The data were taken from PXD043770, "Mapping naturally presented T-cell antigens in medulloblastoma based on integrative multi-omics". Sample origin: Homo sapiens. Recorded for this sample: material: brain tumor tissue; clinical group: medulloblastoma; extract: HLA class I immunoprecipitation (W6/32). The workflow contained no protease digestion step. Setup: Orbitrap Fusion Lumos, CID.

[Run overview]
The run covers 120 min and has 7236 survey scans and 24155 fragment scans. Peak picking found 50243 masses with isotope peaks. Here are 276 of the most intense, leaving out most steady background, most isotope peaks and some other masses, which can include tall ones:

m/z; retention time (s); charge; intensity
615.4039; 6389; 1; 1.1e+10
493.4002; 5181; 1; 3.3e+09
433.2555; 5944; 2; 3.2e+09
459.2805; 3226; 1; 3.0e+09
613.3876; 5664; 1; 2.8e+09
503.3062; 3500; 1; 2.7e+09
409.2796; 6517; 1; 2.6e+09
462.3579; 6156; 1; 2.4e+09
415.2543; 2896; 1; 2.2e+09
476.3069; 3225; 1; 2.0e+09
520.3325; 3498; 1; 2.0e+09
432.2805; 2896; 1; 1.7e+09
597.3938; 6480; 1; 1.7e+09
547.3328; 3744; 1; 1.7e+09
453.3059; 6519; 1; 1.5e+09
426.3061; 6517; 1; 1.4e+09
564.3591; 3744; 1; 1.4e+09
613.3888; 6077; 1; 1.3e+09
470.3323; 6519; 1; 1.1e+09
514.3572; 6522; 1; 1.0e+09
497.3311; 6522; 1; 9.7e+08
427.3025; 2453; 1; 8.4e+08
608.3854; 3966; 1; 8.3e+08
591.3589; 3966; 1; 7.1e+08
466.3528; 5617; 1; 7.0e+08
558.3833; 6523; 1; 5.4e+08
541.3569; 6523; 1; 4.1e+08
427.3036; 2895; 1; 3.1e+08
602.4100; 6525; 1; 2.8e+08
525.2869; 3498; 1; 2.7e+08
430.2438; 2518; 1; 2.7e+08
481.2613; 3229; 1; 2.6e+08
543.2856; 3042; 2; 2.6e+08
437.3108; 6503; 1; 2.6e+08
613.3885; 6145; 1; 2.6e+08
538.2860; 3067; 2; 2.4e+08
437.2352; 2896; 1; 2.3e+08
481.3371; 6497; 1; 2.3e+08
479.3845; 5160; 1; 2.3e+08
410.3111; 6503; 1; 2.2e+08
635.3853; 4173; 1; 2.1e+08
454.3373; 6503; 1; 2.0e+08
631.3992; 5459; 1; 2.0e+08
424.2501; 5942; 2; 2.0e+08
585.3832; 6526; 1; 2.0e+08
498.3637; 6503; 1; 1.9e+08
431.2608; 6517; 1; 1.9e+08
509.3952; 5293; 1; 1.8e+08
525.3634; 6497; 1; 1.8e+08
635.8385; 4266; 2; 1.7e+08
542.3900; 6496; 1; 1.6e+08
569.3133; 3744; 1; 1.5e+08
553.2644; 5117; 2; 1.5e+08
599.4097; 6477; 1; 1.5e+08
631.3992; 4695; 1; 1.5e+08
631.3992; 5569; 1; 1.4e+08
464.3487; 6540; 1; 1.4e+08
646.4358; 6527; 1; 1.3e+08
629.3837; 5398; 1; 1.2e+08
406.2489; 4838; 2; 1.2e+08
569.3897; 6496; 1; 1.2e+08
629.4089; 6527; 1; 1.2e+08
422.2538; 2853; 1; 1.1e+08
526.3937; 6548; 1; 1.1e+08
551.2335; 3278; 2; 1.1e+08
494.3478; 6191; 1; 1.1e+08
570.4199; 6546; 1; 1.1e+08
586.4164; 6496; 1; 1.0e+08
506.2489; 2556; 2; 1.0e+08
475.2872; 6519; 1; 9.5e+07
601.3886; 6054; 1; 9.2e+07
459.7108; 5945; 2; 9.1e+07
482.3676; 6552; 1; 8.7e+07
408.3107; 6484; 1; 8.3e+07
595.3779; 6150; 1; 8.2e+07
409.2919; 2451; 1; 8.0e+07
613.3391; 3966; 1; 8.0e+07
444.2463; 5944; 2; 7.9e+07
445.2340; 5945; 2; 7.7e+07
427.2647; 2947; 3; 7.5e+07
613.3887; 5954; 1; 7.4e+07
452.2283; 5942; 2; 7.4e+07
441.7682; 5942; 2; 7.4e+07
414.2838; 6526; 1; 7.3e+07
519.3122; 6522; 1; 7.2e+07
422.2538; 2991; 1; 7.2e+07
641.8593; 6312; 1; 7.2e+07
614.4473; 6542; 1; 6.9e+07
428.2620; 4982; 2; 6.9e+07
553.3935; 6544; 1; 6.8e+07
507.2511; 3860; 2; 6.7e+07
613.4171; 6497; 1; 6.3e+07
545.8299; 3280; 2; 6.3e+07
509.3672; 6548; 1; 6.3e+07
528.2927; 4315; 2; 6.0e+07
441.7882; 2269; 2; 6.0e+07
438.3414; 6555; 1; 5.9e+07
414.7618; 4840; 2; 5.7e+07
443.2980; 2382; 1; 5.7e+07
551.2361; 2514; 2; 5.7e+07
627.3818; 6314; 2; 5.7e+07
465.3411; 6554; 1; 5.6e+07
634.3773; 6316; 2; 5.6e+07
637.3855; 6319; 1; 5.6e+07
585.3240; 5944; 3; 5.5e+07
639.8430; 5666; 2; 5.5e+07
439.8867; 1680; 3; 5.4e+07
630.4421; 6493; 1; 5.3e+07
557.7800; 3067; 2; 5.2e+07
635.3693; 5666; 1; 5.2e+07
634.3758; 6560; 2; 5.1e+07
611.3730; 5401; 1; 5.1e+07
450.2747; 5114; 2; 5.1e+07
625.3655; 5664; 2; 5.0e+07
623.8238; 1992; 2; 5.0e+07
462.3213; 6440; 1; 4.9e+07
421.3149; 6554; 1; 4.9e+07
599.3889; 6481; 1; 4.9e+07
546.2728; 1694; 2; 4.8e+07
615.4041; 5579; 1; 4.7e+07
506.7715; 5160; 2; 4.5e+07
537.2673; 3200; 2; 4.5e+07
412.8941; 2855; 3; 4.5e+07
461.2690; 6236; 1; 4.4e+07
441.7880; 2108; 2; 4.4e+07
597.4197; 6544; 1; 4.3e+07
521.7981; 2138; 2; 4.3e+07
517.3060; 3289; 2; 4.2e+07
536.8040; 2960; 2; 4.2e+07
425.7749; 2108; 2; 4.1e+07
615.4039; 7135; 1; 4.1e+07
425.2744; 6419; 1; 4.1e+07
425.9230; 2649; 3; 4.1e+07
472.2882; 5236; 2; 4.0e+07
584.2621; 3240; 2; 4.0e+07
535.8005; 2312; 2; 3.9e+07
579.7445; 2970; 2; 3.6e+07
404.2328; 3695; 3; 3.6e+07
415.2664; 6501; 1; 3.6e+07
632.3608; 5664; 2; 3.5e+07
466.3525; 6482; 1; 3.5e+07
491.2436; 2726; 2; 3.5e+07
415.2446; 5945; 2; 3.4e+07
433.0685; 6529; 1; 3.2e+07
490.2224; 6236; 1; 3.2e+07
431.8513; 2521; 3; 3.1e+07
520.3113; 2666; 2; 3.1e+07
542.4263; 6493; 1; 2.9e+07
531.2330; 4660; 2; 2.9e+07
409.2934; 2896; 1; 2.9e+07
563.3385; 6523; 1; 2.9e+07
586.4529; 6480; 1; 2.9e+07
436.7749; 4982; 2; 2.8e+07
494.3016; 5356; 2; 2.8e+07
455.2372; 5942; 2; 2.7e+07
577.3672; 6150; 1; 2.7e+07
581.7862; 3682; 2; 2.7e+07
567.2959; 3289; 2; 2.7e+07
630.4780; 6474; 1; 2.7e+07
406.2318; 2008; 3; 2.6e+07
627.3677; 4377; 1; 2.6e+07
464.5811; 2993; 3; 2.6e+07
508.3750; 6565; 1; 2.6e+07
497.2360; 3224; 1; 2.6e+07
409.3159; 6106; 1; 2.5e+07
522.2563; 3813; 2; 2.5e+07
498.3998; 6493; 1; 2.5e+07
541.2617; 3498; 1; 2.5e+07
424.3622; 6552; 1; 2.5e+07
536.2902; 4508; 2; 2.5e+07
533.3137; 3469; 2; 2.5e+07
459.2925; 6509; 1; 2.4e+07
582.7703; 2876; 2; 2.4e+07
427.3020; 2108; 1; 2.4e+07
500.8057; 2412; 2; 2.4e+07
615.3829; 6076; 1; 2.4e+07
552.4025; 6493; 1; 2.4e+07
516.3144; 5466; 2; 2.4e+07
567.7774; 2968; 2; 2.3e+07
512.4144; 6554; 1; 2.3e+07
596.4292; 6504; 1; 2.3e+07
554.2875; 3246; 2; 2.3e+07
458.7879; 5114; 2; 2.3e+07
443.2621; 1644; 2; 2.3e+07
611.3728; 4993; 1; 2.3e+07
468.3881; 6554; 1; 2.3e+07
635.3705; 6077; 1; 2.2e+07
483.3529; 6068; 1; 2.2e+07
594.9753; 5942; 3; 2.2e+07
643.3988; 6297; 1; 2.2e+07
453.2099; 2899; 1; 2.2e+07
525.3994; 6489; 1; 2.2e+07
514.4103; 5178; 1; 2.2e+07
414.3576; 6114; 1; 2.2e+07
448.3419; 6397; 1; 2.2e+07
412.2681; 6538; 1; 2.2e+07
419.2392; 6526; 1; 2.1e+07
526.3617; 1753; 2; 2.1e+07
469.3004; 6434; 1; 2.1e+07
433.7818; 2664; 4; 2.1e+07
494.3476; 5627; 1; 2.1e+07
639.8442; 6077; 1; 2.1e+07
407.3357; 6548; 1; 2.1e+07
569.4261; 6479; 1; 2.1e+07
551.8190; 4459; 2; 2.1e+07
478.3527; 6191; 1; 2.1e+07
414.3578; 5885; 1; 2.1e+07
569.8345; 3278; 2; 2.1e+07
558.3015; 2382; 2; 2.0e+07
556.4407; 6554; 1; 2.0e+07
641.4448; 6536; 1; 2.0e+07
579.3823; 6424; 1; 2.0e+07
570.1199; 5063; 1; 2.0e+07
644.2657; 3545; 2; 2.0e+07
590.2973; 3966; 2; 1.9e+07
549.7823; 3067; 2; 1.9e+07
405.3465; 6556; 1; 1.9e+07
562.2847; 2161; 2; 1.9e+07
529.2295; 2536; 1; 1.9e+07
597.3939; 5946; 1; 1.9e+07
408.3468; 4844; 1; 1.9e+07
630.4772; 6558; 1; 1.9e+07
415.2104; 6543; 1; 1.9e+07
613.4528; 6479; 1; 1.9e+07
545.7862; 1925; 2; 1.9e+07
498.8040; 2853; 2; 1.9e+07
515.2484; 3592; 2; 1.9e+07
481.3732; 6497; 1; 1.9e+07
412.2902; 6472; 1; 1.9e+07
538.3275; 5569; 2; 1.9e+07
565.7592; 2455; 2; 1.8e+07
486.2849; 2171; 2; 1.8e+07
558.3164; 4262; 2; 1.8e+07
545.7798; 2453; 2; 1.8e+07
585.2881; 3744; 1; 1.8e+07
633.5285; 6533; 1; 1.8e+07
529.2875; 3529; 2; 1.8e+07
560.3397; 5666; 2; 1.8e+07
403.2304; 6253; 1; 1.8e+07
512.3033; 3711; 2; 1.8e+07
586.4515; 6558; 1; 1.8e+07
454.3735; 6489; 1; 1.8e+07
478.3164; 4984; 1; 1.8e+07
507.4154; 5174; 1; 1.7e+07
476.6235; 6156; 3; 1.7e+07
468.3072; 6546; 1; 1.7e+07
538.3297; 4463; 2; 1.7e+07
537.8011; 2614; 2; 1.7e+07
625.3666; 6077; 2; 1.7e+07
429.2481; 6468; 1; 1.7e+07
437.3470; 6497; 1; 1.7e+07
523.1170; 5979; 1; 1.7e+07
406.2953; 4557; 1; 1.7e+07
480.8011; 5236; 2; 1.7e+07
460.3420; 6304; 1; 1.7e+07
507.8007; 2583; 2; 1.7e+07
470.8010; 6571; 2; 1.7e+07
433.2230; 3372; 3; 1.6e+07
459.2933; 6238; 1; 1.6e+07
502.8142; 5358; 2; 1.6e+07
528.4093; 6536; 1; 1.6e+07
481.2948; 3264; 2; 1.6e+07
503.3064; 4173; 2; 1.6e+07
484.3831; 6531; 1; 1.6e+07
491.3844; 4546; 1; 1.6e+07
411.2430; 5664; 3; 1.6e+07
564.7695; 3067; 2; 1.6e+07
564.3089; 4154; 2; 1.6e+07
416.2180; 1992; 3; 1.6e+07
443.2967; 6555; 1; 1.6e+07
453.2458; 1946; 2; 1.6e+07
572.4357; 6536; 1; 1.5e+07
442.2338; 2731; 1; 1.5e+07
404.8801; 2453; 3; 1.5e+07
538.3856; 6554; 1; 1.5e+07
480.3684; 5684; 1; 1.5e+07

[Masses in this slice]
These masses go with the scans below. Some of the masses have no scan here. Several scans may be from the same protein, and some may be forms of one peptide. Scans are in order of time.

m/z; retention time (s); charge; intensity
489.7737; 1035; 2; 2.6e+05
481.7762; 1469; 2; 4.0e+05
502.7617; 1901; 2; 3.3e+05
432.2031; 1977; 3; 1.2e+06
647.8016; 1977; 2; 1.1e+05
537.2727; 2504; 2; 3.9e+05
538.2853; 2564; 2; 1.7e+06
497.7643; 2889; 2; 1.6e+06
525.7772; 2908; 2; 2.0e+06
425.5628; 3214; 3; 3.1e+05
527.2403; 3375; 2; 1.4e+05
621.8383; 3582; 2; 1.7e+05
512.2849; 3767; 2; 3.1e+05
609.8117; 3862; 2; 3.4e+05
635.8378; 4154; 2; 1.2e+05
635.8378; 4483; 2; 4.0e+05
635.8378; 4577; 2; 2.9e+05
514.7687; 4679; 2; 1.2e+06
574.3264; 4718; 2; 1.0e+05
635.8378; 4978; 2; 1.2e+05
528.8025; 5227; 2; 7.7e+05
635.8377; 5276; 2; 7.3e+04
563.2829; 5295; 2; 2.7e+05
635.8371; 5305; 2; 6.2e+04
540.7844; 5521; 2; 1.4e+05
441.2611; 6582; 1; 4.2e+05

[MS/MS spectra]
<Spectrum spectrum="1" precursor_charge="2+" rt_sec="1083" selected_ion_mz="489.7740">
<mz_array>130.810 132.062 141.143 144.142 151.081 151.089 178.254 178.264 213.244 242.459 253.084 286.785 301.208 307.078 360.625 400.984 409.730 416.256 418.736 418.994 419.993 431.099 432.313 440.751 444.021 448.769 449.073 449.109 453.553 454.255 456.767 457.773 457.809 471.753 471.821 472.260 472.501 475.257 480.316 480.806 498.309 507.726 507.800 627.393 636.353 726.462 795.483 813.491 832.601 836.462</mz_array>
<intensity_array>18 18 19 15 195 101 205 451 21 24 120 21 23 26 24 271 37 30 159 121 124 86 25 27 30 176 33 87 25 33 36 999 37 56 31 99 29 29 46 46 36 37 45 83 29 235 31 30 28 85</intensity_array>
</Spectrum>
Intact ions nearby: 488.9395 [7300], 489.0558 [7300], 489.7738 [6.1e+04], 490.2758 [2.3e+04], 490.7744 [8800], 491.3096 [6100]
Best match: AASLRKVSM[Oxidation]
Confidence in the match: 99%
From: eIF5-mimic protein 2 (BZW1, Q7L1Q6)
Ion assignments:
mz,ion
253.084,y_2
409.730,y_7-18^2
418.736,y_7^2
454.255,y_8^2
457.773,parent-64^2
627.393,b_6
636.353,y_5
726.462,b_7
795.483,b_8-18
813.491,b_8
836.462,y_7

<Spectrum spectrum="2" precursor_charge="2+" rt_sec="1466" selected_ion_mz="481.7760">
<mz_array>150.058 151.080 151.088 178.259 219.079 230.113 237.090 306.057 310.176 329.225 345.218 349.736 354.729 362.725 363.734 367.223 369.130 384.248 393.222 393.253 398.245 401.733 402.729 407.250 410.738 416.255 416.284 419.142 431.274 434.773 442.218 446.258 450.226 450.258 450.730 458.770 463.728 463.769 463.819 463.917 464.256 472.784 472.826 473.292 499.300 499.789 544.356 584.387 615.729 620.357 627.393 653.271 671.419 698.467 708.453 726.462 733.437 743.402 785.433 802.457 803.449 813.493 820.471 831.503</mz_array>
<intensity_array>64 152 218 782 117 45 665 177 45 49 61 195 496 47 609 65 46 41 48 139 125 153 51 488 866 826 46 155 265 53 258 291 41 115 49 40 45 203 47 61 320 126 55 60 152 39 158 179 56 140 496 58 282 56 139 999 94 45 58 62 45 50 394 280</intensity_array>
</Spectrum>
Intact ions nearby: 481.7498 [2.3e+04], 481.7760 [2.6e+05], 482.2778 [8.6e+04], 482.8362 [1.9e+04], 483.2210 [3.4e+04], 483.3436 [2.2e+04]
Relative to scan 1, the neutral mass is about 16.00 Da lighter. Recurring here: scan 1's b_6, b_7 and b_8. Shifted by that mass, divided by the ion's charge: that scan's y_2 to 237.090, y_5 to 620.357, y_7 to 820.471, y_7^2 to 410.738, y_8^2 to 446.258.
Best match: AASLRKVSM
Confidence in the match: 99%
From: eIF5-mimic protein 2 (BZW1, Q7L1Q6)
Ion assignments:
mz,ion
150.058,y_1
219.079,y_2-18
230.113,b_3
237.090,y_2
354.729,b_7-18^2
363.734,b_7^2
367.223,y_6^2
398.245,b_8-18^2
401.733,y_7-18^2
407.250,b_8^2
410.738,y_7^2
446.258,y_8^2
464.256,y_4
499.300,b_5
620.357,y_5
627.393,b_6
698.467,a_7
708.453,b_7-18
726.462,b_7
733.437,y_6
802.457,y_7-18
803.449,y_7-17
813.493,b_8
820.471,y_7

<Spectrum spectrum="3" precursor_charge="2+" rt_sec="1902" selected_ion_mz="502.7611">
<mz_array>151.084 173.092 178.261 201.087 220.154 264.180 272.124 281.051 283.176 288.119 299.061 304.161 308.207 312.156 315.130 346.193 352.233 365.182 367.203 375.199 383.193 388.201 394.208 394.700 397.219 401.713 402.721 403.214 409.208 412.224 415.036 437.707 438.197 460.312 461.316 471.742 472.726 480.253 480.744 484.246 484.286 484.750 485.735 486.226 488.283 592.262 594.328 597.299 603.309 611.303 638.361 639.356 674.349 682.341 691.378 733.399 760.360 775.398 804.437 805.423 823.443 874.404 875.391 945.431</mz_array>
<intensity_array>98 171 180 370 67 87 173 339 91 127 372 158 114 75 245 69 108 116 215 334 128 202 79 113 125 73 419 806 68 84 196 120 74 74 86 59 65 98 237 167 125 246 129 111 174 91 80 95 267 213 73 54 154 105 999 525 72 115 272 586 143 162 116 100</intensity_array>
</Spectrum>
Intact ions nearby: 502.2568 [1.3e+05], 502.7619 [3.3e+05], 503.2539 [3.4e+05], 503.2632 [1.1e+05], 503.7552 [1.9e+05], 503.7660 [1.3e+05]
Best match: AEAPLRGQY
Confidence in the match: 99%
From: Ubiquitin carboxyl-terminal hydrolase MINDY-2 (MINDY2, Q8NBR6)
Ion assignments:
mz,ion
173.092,a_2
201.087,b_2
272.124,b_3
367.203,y_6^2
394.208,y_7-17^2
402.721,y_7^2
412.224,b_8^2
638.361,b_6
733.399,y_6
804.437,y_7
823.443,b_8
Looks chimeric with: AENPGKYNI/2 at m/z 503.25, with b_3 315.130, y_3 409.208, y_5 594.328, b_6 597.299, y_6 691.378, b_7 760.360, y_7 805.423, b_8 874.404

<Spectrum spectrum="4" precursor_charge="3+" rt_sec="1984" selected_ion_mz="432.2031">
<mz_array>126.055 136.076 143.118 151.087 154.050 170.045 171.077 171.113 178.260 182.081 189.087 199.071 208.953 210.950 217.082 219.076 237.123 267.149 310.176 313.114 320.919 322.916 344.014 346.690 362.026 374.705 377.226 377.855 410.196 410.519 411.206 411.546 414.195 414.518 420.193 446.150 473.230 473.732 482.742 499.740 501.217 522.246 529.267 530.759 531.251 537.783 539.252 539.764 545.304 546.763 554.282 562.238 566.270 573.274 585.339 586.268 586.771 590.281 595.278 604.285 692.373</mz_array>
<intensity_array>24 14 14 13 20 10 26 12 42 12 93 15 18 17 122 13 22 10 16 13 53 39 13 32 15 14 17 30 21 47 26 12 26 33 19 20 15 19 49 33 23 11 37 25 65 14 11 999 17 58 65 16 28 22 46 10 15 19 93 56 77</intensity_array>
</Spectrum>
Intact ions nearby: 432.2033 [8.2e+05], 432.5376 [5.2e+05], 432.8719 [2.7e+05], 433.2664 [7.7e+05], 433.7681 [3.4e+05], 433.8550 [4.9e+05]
Best match: SENDTYFKKY
Confidence in the match: 99%
From: Nesprin-2 (SYNE2, Q8WXH0)
Ion assignments:
mz,ion
136.076,imm Y
182.081,y_1
189.087,a_2
199.071,b_2-18
217.082,b_2
310.176,y_2
313.114,b_3-18
374.705,y_5^2
446.150,b_4
473.732,y_7-18^2
482.742,y_7^2
530.759,y_8-18^2
531.251,y_8-17^2
539.764,y_8^2
585.339,y_4
595.278,y_9-18^2
604.285,y_9^2

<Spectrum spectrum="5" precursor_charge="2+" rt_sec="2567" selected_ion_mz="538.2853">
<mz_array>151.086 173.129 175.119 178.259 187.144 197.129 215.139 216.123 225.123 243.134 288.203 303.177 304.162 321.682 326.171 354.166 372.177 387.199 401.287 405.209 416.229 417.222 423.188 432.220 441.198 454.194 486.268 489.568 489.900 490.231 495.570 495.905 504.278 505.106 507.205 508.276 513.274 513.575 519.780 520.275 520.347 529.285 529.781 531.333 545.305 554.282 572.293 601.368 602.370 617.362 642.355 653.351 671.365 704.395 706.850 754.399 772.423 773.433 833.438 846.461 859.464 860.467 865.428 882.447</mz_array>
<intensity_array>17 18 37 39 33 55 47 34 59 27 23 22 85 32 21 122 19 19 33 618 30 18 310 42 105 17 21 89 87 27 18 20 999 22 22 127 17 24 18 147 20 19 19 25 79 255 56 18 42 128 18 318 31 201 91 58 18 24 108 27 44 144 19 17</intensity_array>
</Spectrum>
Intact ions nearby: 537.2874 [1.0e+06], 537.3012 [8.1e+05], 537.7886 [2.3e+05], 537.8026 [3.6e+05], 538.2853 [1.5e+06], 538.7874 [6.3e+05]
Best match: ELESIVTER
Confidence in the match: 99%
From: Nesprin-2 (SYNE2, Q8WXH0)
Ion assignments:
mz,ion
175.119,y_1
215.139,a_2
225.123,b_2-18
243.134,b_2
304.162,y_2
354.166,b_3-18
372.177,b_3
387.199,y_3-18
405.209,y_3
417.222,y_7^2
441.198,b_4-18
486.268,y_4-18
504.278,y_4
529.285,parent-18^2
554.282,b_5-18
572.293,b_5
617.362,y_5
653.351,b_6-18
671.365,b_6
704.395,y_6
754.399,b_7-18
833.438,y_7

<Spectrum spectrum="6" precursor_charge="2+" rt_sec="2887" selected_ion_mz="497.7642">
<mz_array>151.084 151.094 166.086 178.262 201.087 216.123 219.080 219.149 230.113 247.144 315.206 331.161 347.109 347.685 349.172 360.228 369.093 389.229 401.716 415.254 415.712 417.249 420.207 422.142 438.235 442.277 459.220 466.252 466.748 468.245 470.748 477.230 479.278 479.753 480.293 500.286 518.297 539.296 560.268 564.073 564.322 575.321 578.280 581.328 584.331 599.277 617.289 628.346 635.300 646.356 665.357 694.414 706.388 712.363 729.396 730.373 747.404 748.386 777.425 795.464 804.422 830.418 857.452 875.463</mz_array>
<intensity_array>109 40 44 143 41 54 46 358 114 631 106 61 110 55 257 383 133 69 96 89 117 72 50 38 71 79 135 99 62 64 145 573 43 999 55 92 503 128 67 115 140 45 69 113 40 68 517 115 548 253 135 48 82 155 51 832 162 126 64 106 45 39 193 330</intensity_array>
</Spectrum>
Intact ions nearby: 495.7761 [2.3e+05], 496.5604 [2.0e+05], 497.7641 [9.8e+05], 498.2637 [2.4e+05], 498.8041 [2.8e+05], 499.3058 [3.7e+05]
Best match: VFIGTGATGAT
Confidence in the match: 99%
From: Cytochrome c oxidase subunit NDUFA4 (NDUFA4, O00483)
Ion assignments:
mz,ion
219.149,a_2
230.113,y_3-18
247.144,b_2
331.161,y_4-18
349.172,y_4
360.228,b_3
417.249,b_4
420.207,y_5
459.220,y_6-18
477.230,y_6
500.286,b_5-18
518.297,b_5
560.268,y_7-18
575.321,b_6
578.280,y_7
617.289,y_8-18
628.346,b_7-18
635.300,y_8
646.356,b_7
729.396,b_8-18
730.373,y_9-18
747.404,b_8
748.386,y_9
804.422,b_9
857.452,b_10-18
875.463,b_10

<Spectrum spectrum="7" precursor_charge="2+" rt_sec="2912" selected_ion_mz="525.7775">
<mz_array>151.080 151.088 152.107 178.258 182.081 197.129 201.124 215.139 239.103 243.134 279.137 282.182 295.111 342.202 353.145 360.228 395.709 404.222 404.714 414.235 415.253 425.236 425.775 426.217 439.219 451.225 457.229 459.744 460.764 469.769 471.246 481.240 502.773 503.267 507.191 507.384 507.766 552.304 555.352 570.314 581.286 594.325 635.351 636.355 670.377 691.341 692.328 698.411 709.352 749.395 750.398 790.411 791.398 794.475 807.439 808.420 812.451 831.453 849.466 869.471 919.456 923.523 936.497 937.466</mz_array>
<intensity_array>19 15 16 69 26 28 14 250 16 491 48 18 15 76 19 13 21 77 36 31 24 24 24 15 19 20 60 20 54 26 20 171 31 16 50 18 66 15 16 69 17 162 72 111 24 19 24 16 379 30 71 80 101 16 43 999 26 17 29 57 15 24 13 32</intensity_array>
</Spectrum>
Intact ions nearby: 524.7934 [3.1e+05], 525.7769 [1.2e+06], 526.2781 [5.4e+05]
Best match: LEVDLKNGY
Confidence in the match: 99%
From: Serine/arginine-rich splicing factor 4 (SRSF4, Q08170) (or a close relative)
Ion assignments:
mz,ion
182.081,y_1
215.139,a_2
239.103,y_2
243.134,b_2
342.202,b_3
353.145,y_3
395.709,y_7-18^2
404.714,y_7^2
439.219,b_4-18
457.229,b_4
481.240,y_4
552.304,b_5-18
570.314,b_5
594.325,y_5
691.341,y_6-18
692.328,y_6-17
698.411,b_6
709.352,y_6
790.411,y_7-18
791.398,y_7-17
808.420,y_7
812.451,b_7
869.471,b_8
919.456,y_8-18
937.466,y_8

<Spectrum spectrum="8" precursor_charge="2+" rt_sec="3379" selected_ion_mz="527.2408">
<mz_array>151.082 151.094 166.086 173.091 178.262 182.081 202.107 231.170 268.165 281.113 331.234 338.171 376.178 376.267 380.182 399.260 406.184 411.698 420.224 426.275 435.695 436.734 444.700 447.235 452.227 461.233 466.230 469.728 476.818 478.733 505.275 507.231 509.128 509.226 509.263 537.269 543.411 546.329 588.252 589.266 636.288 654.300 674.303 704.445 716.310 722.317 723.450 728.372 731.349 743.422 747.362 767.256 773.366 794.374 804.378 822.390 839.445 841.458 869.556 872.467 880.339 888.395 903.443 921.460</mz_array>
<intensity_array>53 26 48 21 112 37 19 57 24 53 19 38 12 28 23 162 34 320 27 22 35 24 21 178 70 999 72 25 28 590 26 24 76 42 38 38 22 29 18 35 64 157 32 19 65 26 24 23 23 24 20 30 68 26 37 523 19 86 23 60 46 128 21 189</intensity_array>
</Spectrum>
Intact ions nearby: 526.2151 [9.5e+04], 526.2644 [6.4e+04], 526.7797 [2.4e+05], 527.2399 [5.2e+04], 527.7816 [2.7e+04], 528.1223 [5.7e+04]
Best match: SETEQVVDF
Confidence in the match: 90%
From: Histone acetyltransferase KAT7 (KAT7, O95251)
Ion assignments:
mz,ion
166.086,y_1
281.113,y_2
380.182,y_3
674.303,b_6
773.366,b_7
888.395,b_8

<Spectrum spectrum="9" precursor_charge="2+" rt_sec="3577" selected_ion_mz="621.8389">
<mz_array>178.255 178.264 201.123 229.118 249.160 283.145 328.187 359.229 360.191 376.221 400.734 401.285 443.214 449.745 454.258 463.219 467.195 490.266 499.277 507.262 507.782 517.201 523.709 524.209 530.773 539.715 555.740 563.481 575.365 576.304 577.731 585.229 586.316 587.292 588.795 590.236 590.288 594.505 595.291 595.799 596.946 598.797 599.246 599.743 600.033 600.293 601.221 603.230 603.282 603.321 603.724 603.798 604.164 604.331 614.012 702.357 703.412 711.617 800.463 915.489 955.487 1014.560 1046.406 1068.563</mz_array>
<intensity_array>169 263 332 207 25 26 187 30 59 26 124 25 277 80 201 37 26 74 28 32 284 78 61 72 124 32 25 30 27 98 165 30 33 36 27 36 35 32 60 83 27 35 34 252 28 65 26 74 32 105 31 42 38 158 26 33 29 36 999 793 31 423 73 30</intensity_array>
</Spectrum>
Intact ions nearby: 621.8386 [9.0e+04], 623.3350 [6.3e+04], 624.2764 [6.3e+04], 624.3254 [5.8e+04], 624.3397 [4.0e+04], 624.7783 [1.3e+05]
Best match: DIVDPSNTLLR
Confidence in the match: 99%
From: FYVE, RhoGEF and PH domain-containing protein 2 (FGD2, Q7Z6J4)
Ion assignments:
mz,ion
201.123,a_2
229.118,b_2
328.187,b_3
400.734,y_7^2
401.285,y_3
443.214,b_4
507.782,y_9^2
703.412,y_6
800.463,y_7
915.489,y_8
1014.560,y_9
1068.563,b_10

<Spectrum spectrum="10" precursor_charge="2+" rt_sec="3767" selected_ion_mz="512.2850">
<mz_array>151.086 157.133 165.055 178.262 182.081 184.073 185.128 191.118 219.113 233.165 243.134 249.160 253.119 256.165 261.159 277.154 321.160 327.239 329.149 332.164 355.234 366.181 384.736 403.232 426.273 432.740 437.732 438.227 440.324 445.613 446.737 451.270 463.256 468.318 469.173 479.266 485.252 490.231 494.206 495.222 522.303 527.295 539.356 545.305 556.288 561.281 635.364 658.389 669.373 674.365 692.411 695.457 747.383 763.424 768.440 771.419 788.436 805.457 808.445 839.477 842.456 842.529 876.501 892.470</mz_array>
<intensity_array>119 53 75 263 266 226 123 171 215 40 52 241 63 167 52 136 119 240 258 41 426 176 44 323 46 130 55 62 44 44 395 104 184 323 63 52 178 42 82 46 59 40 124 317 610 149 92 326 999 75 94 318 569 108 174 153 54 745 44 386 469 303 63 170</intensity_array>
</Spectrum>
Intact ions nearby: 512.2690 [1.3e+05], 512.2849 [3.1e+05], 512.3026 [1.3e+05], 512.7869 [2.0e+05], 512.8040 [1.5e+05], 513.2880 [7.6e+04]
Best match: FAFLRQEL
Confidence in the match: 99%
From: [Pyruvate dehydrogenase (acetyl-transferring)] kinase isozyme 4, mitochondrial (PDK4, Q16654)
Ion assignments:
mz,ion
191.118,a_2
219.113,b_2
243.134,y_2-18
366.181,b_3
403.232,y_6^2
437.732,b_7-18^2
438.227,b_7-17^2
446.737,b_7^2
451.270,a_4
479.266,b_4
527.295,y_4-18
545.305,y_4
635.364,b_5
658.389,y_5
763.424,b_6
788.436,y_6-17
805.457,y_6
876.501,y_7
892.470,b_7
Looks chimeric with: IAAVIARFY/2 at m/z 512.30, with y_1 182.081, b_2 185.128, b_3 256.165, y_2 329.149, b_4 355.234, b_5 468.318, y_3 485.252, b_6 539.356, y_4 556.288, y_5 669.373, b_7 695.457, y_6 768.440, y_7 839.477, b_8 842.529

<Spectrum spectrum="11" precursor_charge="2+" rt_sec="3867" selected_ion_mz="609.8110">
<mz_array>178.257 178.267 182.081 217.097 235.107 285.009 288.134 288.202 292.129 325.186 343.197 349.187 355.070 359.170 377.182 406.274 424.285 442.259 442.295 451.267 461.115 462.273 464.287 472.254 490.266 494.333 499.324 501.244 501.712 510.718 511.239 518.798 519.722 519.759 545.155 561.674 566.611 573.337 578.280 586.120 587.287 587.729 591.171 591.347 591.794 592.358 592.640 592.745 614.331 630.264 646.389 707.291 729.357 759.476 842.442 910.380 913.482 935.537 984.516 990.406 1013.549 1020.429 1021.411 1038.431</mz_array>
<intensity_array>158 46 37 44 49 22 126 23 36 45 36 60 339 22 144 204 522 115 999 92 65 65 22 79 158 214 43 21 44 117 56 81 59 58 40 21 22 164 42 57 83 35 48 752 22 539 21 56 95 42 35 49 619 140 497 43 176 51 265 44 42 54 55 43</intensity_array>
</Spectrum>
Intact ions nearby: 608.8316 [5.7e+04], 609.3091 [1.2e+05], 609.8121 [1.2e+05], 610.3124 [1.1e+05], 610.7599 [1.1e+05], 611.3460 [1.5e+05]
Best match: FSAAIDYYLR
Confidence in the match: 99%
From: Mitochondrial import inner membrane translocase subunit Tim22 (TIMM22, Q9Y584)
Ion assignments:
mz,ion
217.097,b_2-18
235.107,b_2
288.134,b_3-18
288.202,y_2
343.197,SAAI internal
349.187,a_4
359.170,b_4-18
377.182,b_4
451.267,y_3
462.273,a_5
472.254,b_5-18
490.266,b_5
587.287,b_6-18
614.331,y_4
729.357,y_5
842.442,y_6
913.482,y_7
984.516,y_8

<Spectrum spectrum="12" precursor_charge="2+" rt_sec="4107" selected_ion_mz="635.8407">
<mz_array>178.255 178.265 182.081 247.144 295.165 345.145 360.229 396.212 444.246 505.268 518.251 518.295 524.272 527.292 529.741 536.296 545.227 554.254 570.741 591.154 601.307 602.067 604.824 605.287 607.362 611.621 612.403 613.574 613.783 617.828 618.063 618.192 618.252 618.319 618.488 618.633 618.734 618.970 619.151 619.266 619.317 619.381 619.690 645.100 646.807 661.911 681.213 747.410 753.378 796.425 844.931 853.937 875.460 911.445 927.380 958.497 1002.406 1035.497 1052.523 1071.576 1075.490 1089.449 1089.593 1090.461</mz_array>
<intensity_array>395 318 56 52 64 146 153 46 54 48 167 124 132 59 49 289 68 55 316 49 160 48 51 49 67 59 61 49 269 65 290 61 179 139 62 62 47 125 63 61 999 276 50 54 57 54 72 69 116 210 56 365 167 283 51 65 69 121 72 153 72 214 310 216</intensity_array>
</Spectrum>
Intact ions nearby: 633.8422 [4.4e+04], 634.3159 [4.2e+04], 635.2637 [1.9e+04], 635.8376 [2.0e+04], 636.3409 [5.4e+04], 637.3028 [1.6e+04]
Compared with scan 6, the neutral mass is about 276.15 Da heavier. Shared peaks include scan 6's b_2, b_3, b_5, b_8 and b_10. Moved by the same mass: scan 6's y_6 to 753.378 (y_8 here), y_8 to 911.445 (y_10 here).
Best match: VFIGTGATGATLY
Confidence in the match: 90%
From: Cytochrome c oxidase subunit NDUFA4 (NDUFA4, O00483)
Ion assignments:
mz,ion
182.081,y_1
247.144,b_2
295.165,y_2
360.229,b_3
396.212,y_3
518.295,b_5
524.272,y_5
747.410,b_8
753.378,y_8
875.460,b_10
911.445,y_10
958.497,b_11-18
1071.576,b_12-18
1089.593,b_12

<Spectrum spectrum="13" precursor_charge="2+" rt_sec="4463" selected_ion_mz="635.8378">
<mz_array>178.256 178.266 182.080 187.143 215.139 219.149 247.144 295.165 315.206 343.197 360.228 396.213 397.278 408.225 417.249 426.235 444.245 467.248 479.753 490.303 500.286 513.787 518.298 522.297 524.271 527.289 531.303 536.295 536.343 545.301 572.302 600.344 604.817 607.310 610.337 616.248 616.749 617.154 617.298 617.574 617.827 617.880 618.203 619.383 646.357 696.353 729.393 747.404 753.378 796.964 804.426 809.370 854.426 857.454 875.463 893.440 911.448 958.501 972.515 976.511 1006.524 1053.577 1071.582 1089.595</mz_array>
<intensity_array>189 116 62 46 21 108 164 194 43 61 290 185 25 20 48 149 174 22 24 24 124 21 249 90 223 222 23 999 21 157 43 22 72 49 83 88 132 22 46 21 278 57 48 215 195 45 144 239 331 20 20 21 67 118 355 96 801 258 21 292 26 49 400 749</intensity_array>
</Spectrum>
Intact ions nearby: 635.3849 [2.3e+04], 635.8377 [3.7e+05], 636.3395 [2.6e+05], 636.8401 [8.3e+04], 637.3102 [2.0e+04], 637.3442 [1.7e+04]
Same precursor as scan 12, but 6 min later. Recurring here: that scan's b_10, b_12, y_1, y_2, y_3, y_5, y_8 and y_10.
Best match: VFIGTGATGATLY
Confidence in the match: 99%
From: Cytochrome c oxidase subunit NDUFA4 (NDUFA4, O00483)
Ion assignments:
mz,ion
182.080,y_1
187.143,TL-28 internal
215.139,TL internal
219.149,a_2
247.144,b_2
295.165,y_2
343.197,GATL internal
360.228,b_3
396.213,y_3
417.249,b_4
467.248,y_4
490.303,a_5
500.286,b_5-18
518.298,b_5
524.271,y_5
607.310,y_6-18
646.357,b_7
696.353,y_7
729.393,b_8-18
747.404,b_8
753.378,y_8
804.426,b_9
854.426,y_9
857.454,b_10-18
875.463,b_10
893.440,y_10-18
911.448,y_10
958.501,b_11-18
976.511,b_11
1006.524,y_11-18
1071.582,b_12-18
1089.595,b_12

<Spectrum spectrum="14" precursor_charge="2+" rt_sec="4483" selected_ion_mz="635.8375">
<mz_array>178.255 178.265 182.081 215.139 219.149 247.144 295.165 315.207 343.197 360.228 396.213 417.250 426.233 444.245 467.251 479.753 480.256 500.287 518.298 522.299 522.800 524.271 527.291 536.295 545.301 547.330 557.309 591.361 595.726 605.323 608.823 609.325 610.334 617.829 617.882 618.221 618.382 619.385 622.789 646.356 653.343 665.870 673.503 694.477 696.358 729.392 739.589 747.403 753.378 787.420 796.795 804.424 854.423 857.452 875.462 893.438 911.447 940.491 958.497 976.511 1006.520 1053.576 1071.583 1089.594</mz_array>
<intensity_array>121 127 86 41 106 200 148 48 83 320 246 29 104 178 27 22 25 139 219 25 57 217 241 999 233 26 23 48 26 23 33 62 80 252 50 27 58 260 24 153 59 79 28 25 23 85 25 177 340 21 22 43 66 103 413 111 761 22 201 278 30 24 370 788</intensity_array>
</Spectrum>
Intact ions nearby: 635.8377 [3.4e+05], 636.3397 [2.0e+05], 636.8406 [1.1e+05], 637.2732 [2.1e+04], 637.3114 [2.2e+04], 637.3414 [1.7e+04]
The same precursor as scan 13 and at about the same time. The peaks in common include that scan's y_2, y_3, y_4, y_5, y_7, y_8, y_9 and y_10.
Best match: VFIGTGATGATLY
Confidence in the match: 99%
From: Cytochrome c oxidase subunit NDUFA4 (NDUFA4, O00483)
Ion assignments:
mz,ion
182.081,y_1
215.139,TL internal
219.149,a_2
247.144,b_2
295.165,y_2
343.197,GATL internal
360.228,b_3
396.213,y_3
417.250,b_4
467.251,y_4
500.287,b_5-18
518.298,b_5
524.271,y_5
557.309,b_6-18
646.356,b_7
696.358,y_7
729.392,b_8-18
747.403,b_8
753.378,y_8
804.424,b_9
854.423,y_9
857.452,b_10-18
875.462,b_10
893.438,y_10-18
911.447,y_10
958.497,b_11-18
976.511,b_11
1006.520,y_11-18
1071.583,b_12-18
1089.594,b_12

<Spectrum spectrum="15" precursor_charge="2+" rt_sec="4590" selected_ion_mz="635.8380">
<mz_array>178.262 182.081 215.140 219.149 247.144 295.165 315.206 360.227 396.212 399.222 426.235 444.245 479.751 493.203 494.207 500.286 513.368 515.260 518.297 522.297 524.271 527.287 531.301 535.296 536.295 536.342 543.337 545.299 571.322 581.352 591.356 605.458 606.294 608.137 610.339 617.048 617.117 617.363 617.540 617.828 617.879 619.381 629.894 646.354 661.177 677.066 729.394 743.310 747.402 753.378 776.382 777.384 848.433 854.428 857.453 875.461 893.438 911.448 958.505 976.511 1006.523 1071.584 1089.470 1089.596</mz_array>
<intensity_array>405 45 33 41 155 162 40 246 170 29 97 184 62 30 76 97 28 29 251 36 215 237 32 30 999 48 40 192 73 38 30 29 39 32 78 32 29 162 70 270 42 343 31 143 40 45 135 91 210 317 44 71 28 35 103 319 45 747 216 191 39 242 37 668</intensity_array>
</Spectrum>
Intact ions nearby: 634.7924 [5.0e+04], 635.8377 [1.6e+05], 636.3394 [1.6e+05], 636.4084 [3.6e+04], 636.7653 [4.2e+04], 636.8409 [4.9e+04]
The same precursor as scan 13, but 2 min later. Shared peaks include scan 13's b_12, y_1, y_2, y_3, y_5, y_8, y_9 and y_10.
Best match: VFIGTGATGATLY
Confidence in the match: 99%
From: Cytochrome c oxidase subunit NDUFA4 (NDUFA4, O00483)
Ion assignments:
mz,ion
182.081,y_1
215.140,TL internal
219.149,a_2
247.144,b_2
295.165,y_2
360.227,b_3
396.212,y_3
500.286,b_5-18
518.297,b_5
524.271,y_5
646.354,b_7
729.394,b_8-18
747.402,b_8
753.378,y_8
854.428,y_9
857.453,b_10-18
875.461,b_10
893.438,y_10-18
911.448,y_10
958.505,b_11-18
976.511,b_11
1006.523,y_11-18
1071.584,b_12-18
1089.596,b_12

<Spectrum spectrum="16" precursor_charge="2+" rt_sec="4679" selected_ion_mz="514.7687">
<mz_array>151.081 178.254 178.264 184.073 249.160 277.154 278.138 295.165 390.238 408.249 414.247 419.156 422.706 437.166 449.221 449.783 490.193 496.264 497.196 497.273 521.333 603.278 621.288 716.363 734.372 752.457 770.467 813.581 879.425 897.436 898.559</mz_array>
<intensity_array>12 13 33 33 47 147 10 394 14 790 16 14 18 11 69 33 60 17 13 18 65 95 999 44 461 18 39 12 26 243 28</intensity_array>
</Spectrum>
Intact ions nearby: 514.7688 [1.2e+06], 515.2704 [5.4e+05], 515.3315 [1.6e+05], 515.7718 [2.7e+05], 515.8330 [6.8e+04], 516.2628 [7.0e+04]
Best match: YGTDAIIYL
Confidence in the match: 99%
From: [Pyruvate dehydrogenase (acetyl-transferring)] kinase isozyme 4, mitochondrial (PDK4, Q16654)
Ion assignments:
mz,ion
277.154,y_2-18
295.165,y_2
390.238,y_3-18
408.249,y_3
419.156,b_4-18
437.166,b_4
490.193,b_5-18
521.333,y_4
603.278,b_6-18
621.288,b_6
716.363,b_7-18
734.372,b_7
879.425,b_8-18
897.436,b_8

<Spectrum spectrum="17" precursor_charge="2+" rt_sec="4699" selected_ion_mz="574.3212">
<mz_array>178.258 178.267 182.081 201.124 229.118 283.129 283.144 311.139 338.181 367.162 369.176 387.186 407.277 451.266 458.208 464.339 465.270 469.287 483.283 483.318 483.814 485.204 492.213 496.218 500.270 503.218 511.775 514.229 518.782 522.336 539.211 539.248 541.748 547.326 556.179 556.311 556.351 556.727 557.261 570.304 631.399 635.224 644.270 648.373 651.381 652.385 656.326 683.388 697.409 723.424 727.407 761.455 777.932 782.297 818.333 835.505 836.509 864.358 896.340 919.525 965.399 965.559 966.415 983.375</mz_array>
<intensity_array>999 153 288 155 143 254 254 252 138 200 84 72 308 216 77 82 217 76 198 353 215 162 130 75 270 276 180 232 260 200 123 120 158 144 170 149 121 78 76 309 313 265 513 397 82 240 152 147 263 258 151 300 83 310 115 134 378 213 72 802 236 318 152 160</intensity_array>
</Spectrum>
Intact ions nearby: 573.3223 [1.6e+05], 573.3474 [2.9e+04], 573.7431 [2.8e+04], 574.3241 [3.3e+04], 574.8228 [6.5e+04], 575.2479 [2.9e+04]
Best match: DISAITTWLK
Confidence in the match: 90%
From: Nesprin-2 (SYNE2, Q8WXH0)
Ion assignments:
mz,ion
201.124,a_2
229.118,b_2
369.176,b_4-18
387.186,b_4
451.266,y_8-18^2
500.270,b_5
547.326,y_4
648.373,y_5
761.455,y_6
919.525,y_8
Looks chimeric with: EENDFFNSF/2 at m/z 574.73, with y_3 367.162, y_4 514.229, b_6 782.297, b_7 896.340, b_8 983.375

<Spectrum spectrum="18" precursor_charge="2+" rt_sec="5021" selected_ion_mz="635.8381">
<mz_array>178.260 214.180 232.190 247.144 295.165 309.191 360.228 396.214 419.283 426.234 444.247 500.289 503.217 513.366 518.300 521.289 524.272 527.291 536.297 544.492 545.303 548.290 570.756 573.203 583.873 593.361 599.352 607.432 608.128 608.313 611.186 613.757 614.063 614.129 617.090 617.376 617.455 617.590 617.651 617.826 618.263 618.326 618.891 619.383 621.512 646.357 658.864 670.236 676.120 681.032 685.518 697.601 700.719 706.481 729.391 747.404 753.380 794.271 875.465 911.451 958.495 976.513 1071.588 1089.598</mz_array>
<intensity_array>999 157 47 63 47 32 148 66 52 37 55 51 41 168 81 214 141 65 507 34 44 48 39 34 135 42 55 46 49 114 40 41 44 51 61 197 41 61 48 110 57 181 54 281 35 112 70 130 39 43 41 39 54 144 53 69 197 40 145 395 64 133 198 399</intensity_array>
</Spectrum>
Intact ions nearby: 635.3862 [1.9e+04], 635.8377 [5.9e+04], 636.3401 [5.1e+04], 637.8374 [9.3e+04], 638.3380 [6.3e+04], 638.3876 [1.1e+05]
The same precursor as scan 15, but 7 min later. Shared peaks include scan 15's b_10, b_11, b_12, y_2, y_3, y_5, y_8 and y_10.
Best match: VFIGTGATGATLY
Confidence in the match: 99%
From: Cytochrome c oxidase subunit NDUFA4 (NDUFA4, O00483)
Ion assignments:
mz,ion
247.144,b_2
295.165,y_2
360.228,b_3
396.214,y_3
500.289,b_5-18
518.300,b_5
524.272,y_5
646.357,b_7
729.391,b_8-18
747.404,b_8
753.380,y_8
875.465,b_10
911.451,y_10
958.495,b_11-18
976.513,b_11
1071.588,b_12-18
1089.598,b_12

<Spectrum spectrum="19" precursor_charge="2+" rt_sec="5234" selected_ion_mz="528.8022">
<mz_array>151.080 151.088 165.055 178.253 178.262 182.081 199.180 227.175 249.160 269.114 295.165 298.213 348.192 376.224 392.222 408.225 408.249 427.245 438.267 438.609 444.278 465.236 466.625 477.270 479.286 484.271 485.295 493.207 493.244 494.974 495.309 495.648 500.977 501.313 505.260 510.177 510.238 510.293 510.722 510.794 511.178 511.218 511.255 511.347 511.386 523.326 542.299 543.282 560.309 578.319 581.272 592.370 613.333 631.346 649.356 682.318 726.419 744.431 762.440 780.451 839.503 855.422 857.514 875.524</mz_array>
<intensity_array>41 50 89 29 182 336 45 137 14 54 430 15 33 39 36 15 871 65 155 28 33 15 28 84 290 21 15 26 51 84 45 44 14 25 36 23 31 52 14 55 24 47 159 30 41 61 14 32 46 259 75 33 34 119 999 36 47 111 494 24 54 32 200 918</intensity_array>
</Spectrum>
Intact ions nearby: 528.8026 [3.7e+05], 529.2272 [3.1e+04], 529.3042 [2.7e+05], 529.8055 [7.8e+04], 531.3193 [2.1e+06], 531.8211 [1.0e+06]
Best match: YLSTLALLY
Confidence in the match: 99%
From: Equilibrative nucleoside transporter 3 (SLC29A3, Q9BZD2)
Ion assignments:
mz,ion
182.081,y_1
199.180,LL-28 internal
227.175,LL internal
249.160,a_2
295.165,y_2
298.213,LAL internal
408.249,y_3
465.236,b_4
479.286,y_4
560.309,b_5-18
578.319,b_5
592.370,y_5
631.346,b_6-18
649.356,b_6
744.431,b_7-18
762.440,b_7
780.451,y_7
857.514,b_8-18
875.524,b_8

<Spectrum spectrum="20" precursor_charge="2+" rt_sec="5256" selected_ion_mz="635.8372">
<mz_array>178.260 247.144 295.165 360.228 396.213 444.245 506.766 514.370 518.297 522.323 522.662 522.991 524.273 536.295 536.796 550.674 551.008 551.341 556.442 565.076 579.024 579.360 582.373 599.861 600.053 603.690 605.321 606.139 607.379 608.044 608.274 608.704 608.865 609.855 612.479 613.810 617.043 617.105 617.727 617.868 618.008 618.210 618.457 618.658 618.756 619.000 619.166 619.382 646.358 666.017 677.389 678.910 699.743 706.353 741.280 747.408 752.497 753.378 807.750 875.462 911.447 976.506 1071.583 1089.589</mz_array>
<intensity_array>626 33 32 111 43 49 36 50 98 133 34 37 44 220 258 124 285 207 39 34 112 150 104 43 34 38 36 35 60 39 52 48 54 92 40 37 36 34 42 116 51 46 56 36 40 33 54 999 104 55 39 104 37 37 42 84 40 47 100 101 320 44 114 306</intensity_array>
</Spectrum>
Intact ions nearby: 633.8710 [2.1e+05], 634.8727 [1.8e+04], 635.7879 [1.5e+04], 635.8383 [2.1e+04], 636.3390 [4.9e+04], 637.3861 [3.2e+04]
Same precursor as scan 14, but 13 min later. Recurring here: scan 14's b_10, b_11, b_12, y_2, y_3, y_5, y_8 and y_10.
Best match: VFIGTGATGATLY
Confidence in the match: 98%
From: Cytochrome c oxidase subunit NDUFA4 (NDUFA4, O00483)
Ion assignments:
mz,ion
247.144,b_2
295.165,y_2
360.228,b_3
396.213,y_3
518.297,b_5
524.273,y_5
646.358,b_7
747.408,b_8
753.378,y_8
875.462,b_10
911.447,y_10
976.506,b_11
1071.583,b_12-18
1089.589,b_12

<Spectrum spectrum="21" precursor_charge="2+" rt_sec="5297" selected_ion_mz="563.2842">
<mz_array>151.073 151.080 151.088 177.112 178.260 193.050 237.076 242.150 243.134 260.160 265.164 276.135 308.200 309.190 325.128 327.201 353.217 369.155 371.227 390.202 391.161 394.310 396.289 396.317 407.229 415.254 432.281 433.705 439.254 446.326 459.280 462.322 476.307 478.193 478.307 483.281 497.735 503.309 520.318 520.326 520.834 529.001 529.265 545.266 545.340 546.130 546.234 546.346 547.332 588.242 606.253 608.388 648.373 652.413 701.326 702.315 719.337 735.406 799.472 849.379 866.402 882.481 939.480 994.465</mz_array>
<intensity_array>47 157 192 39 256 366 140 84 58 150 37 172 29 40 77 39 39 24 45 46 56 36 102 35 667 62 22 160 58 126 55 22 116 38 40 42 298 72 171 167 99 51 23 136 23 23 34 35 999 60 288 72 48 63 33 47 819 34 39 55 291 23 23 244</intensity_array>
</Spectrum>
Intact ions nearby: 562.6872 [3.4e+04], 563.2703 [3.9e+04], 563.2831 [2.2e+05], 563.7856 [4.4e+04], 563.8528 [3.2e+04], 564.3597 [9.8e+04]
Best match: NEFSQIFQL
Confidence in the match: 99%
From: Exportin-1 (XPO1, O14980)
Ion assignments:
mz,ion
242.150,y_2-18
243.134,y_2-17
260.160,y_2
390.202,y_3-17
391.161,b_3
407.229,y_3
478.193,b_4
520.318,y_4
588.242,b_5-18
606.253,b_5
648.373,y_5
701.326,b_6-18
702.315,b_6-17
719.337,b_6
735.406,y_6
849.379,b_7-17
866.402,b_7
882.481,y_7
994.465,b_8

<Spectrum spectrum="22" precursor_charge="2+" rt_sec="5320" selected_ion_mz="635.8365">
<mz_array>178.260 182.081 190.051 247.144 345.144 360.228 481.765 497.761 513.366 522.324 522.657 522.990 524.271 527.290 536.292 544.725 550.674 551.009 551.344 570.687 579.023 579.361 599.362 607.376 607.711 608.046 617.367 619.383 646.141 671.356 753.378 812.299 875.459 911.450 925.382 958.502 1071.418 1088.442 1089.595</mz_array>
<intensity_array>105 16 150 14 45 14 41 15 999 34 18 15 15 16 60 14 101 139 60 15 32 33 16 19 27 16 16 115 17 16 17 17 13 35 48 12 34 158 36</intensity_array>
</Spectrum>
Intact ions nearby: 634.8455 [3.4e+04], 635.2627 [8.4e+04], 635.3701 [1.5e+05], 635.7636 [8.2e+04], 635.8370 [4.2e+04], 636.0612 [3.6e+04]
The same precursor as scan 20. Shared peaks include scan 20's b_2, b_3, b_10, b_12, y_5, y_8 and y_10.
Best match: VFIGTGATGATLY
Confidence in the match: 90%
From: Cytochrome c oxidase subunit NDUFA4 (NDUFA4, O00483)
Ion assignments:
mz,ion
182.081,y_1
247.144,b_2
360.228,b_3
524.271,y_5
753.378,y_8
875.459,b_10
911.450,y_10
958.502,b_11-18
1089.595,b_12

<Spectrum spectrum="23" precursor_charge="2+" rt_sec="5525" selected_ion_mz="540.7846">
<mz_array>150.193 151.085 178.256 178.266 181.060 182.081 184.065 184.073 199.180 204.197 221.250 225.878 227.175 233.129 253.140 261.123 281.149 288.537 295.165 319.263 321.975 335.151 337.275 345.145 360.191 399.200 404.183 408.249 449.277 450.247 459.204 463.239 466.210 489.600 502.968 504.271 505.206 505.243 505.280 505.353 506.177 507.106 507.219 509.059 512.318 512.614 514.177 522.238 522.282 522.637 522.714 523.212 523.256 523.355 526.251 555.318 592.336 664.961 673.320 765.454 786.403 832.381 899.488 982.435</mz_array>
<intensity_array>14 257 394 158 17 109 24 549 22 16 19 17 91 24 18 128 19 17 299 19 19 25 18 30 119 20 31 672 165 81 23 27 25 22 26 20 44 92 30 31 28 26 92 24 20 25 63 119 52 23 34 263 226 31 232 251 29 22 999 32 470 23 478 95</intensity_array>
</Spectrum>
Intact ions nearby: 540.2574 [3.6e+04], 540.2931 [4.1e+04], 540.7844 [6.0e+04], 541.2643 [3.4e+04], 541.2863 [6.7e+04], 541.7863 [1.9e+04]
Best match: AEDPLFILY
Confidence in the match: 99%
From: Acetyl-coenzyme A synthetase, cytoplasmic (ACSS2, Q9NR19)
Ion assignments:
mz,ion
182.081,y_1
199.180,IL-28 internal
227.175,IL internal
295.165,y_2
408.249,y_3
526.251,b_5
555.318,y_4
673.320,b_6
765.454,y_6
786.403,b_7
899.488,b_8

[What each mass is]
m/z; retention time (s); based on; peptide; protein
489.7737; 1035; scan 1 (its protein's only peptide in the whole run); AASLRKVSM[Oxidation]; BZW1 (rests on one peptide)
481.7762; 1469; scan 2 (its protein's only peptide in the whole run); AASLRKVSM; BZW1 (rests on one peptide)
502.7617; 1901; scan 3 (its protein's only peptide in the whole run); AEAPLRGQY; MINDY2 (rests on one peptide)
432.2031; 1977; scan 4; SENDTYFKKY; SYNE2
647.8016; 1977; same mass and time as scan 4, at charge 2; SENDTYFKKY; SYNE2
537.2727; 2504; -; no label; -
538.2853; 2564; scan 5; ELESIVTER; SYNE2
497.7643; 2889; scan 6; VFIGTGATGAT; NDUFA4
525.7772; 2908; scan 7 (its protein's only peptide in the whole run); LEVDLKNGY; SRSF4 (or a close relative) (rests on one peptide)
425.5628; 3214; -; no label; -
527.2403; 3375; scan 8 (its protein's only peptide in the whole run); SETEQVVDF; KAT7 (rests on one peptide)
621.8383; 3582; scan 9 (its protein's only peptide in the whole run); DIVDPSNTLLR; FGD2 (rests on one peptide)
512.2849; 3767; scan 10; FAFLRQEL; PDK4
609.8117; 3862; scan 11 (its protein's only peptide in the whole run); FSAAIDYYLR; TIMM22 (rests on one peptide)
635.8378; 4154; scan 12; VFIGTGATGATLY; NDUFA4
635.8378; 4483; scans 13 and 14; VFIGTGATGATLY; NDUFA4
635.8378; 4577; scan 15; VFIGTGATGATLY; NDUFA4
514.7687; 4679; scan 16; YGTDAIIYL; PDK4
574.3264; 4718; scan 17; DISAITTWLK; SYNE2
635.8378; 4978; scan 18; VFIGTGATGATLY; NDUFA4
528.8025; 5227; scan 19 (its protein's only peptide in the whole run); YLSTLALLY; SLC29A3 (rests on one peptide)
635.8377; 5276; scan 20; VFIGTGATGATLY; NDUFA4
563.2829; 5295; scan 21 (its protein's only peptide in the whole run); NEFSQIFQL; XPO1 (rests on one peptide)
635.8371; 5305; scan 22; VFIGTGATGATLY; NDUFA4
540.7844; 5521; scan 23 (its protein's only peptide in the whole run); AEDPLFILY; ACSS2 (rests on one peptide)
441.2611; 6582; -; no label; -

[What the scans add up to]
- Scans 4, 5 and 17: 3 peptides of Nesprin-2 (SYNE2, Q8WXH0). These scans cover residues 320-329, 4365-4373 and 6559-6568 of its 6885 residues.
- Scans 6, 12, 13, 14, 15, 18, 20 and 22: 2 peptides of Cytochrome c oxidase subunit NDUFA4 (NDUFA4, O00483). These scans cover residues 20-32 of its 81 residues.
- Scans 10 and 16: 2 peptides of [Pyruvate dehydrogenase (acetyl-transferring)] kinase isozyme 4, mitochondrial (PDK4, Q16654). These scans cover residues 54-61 and 356-364 of its 411 residues.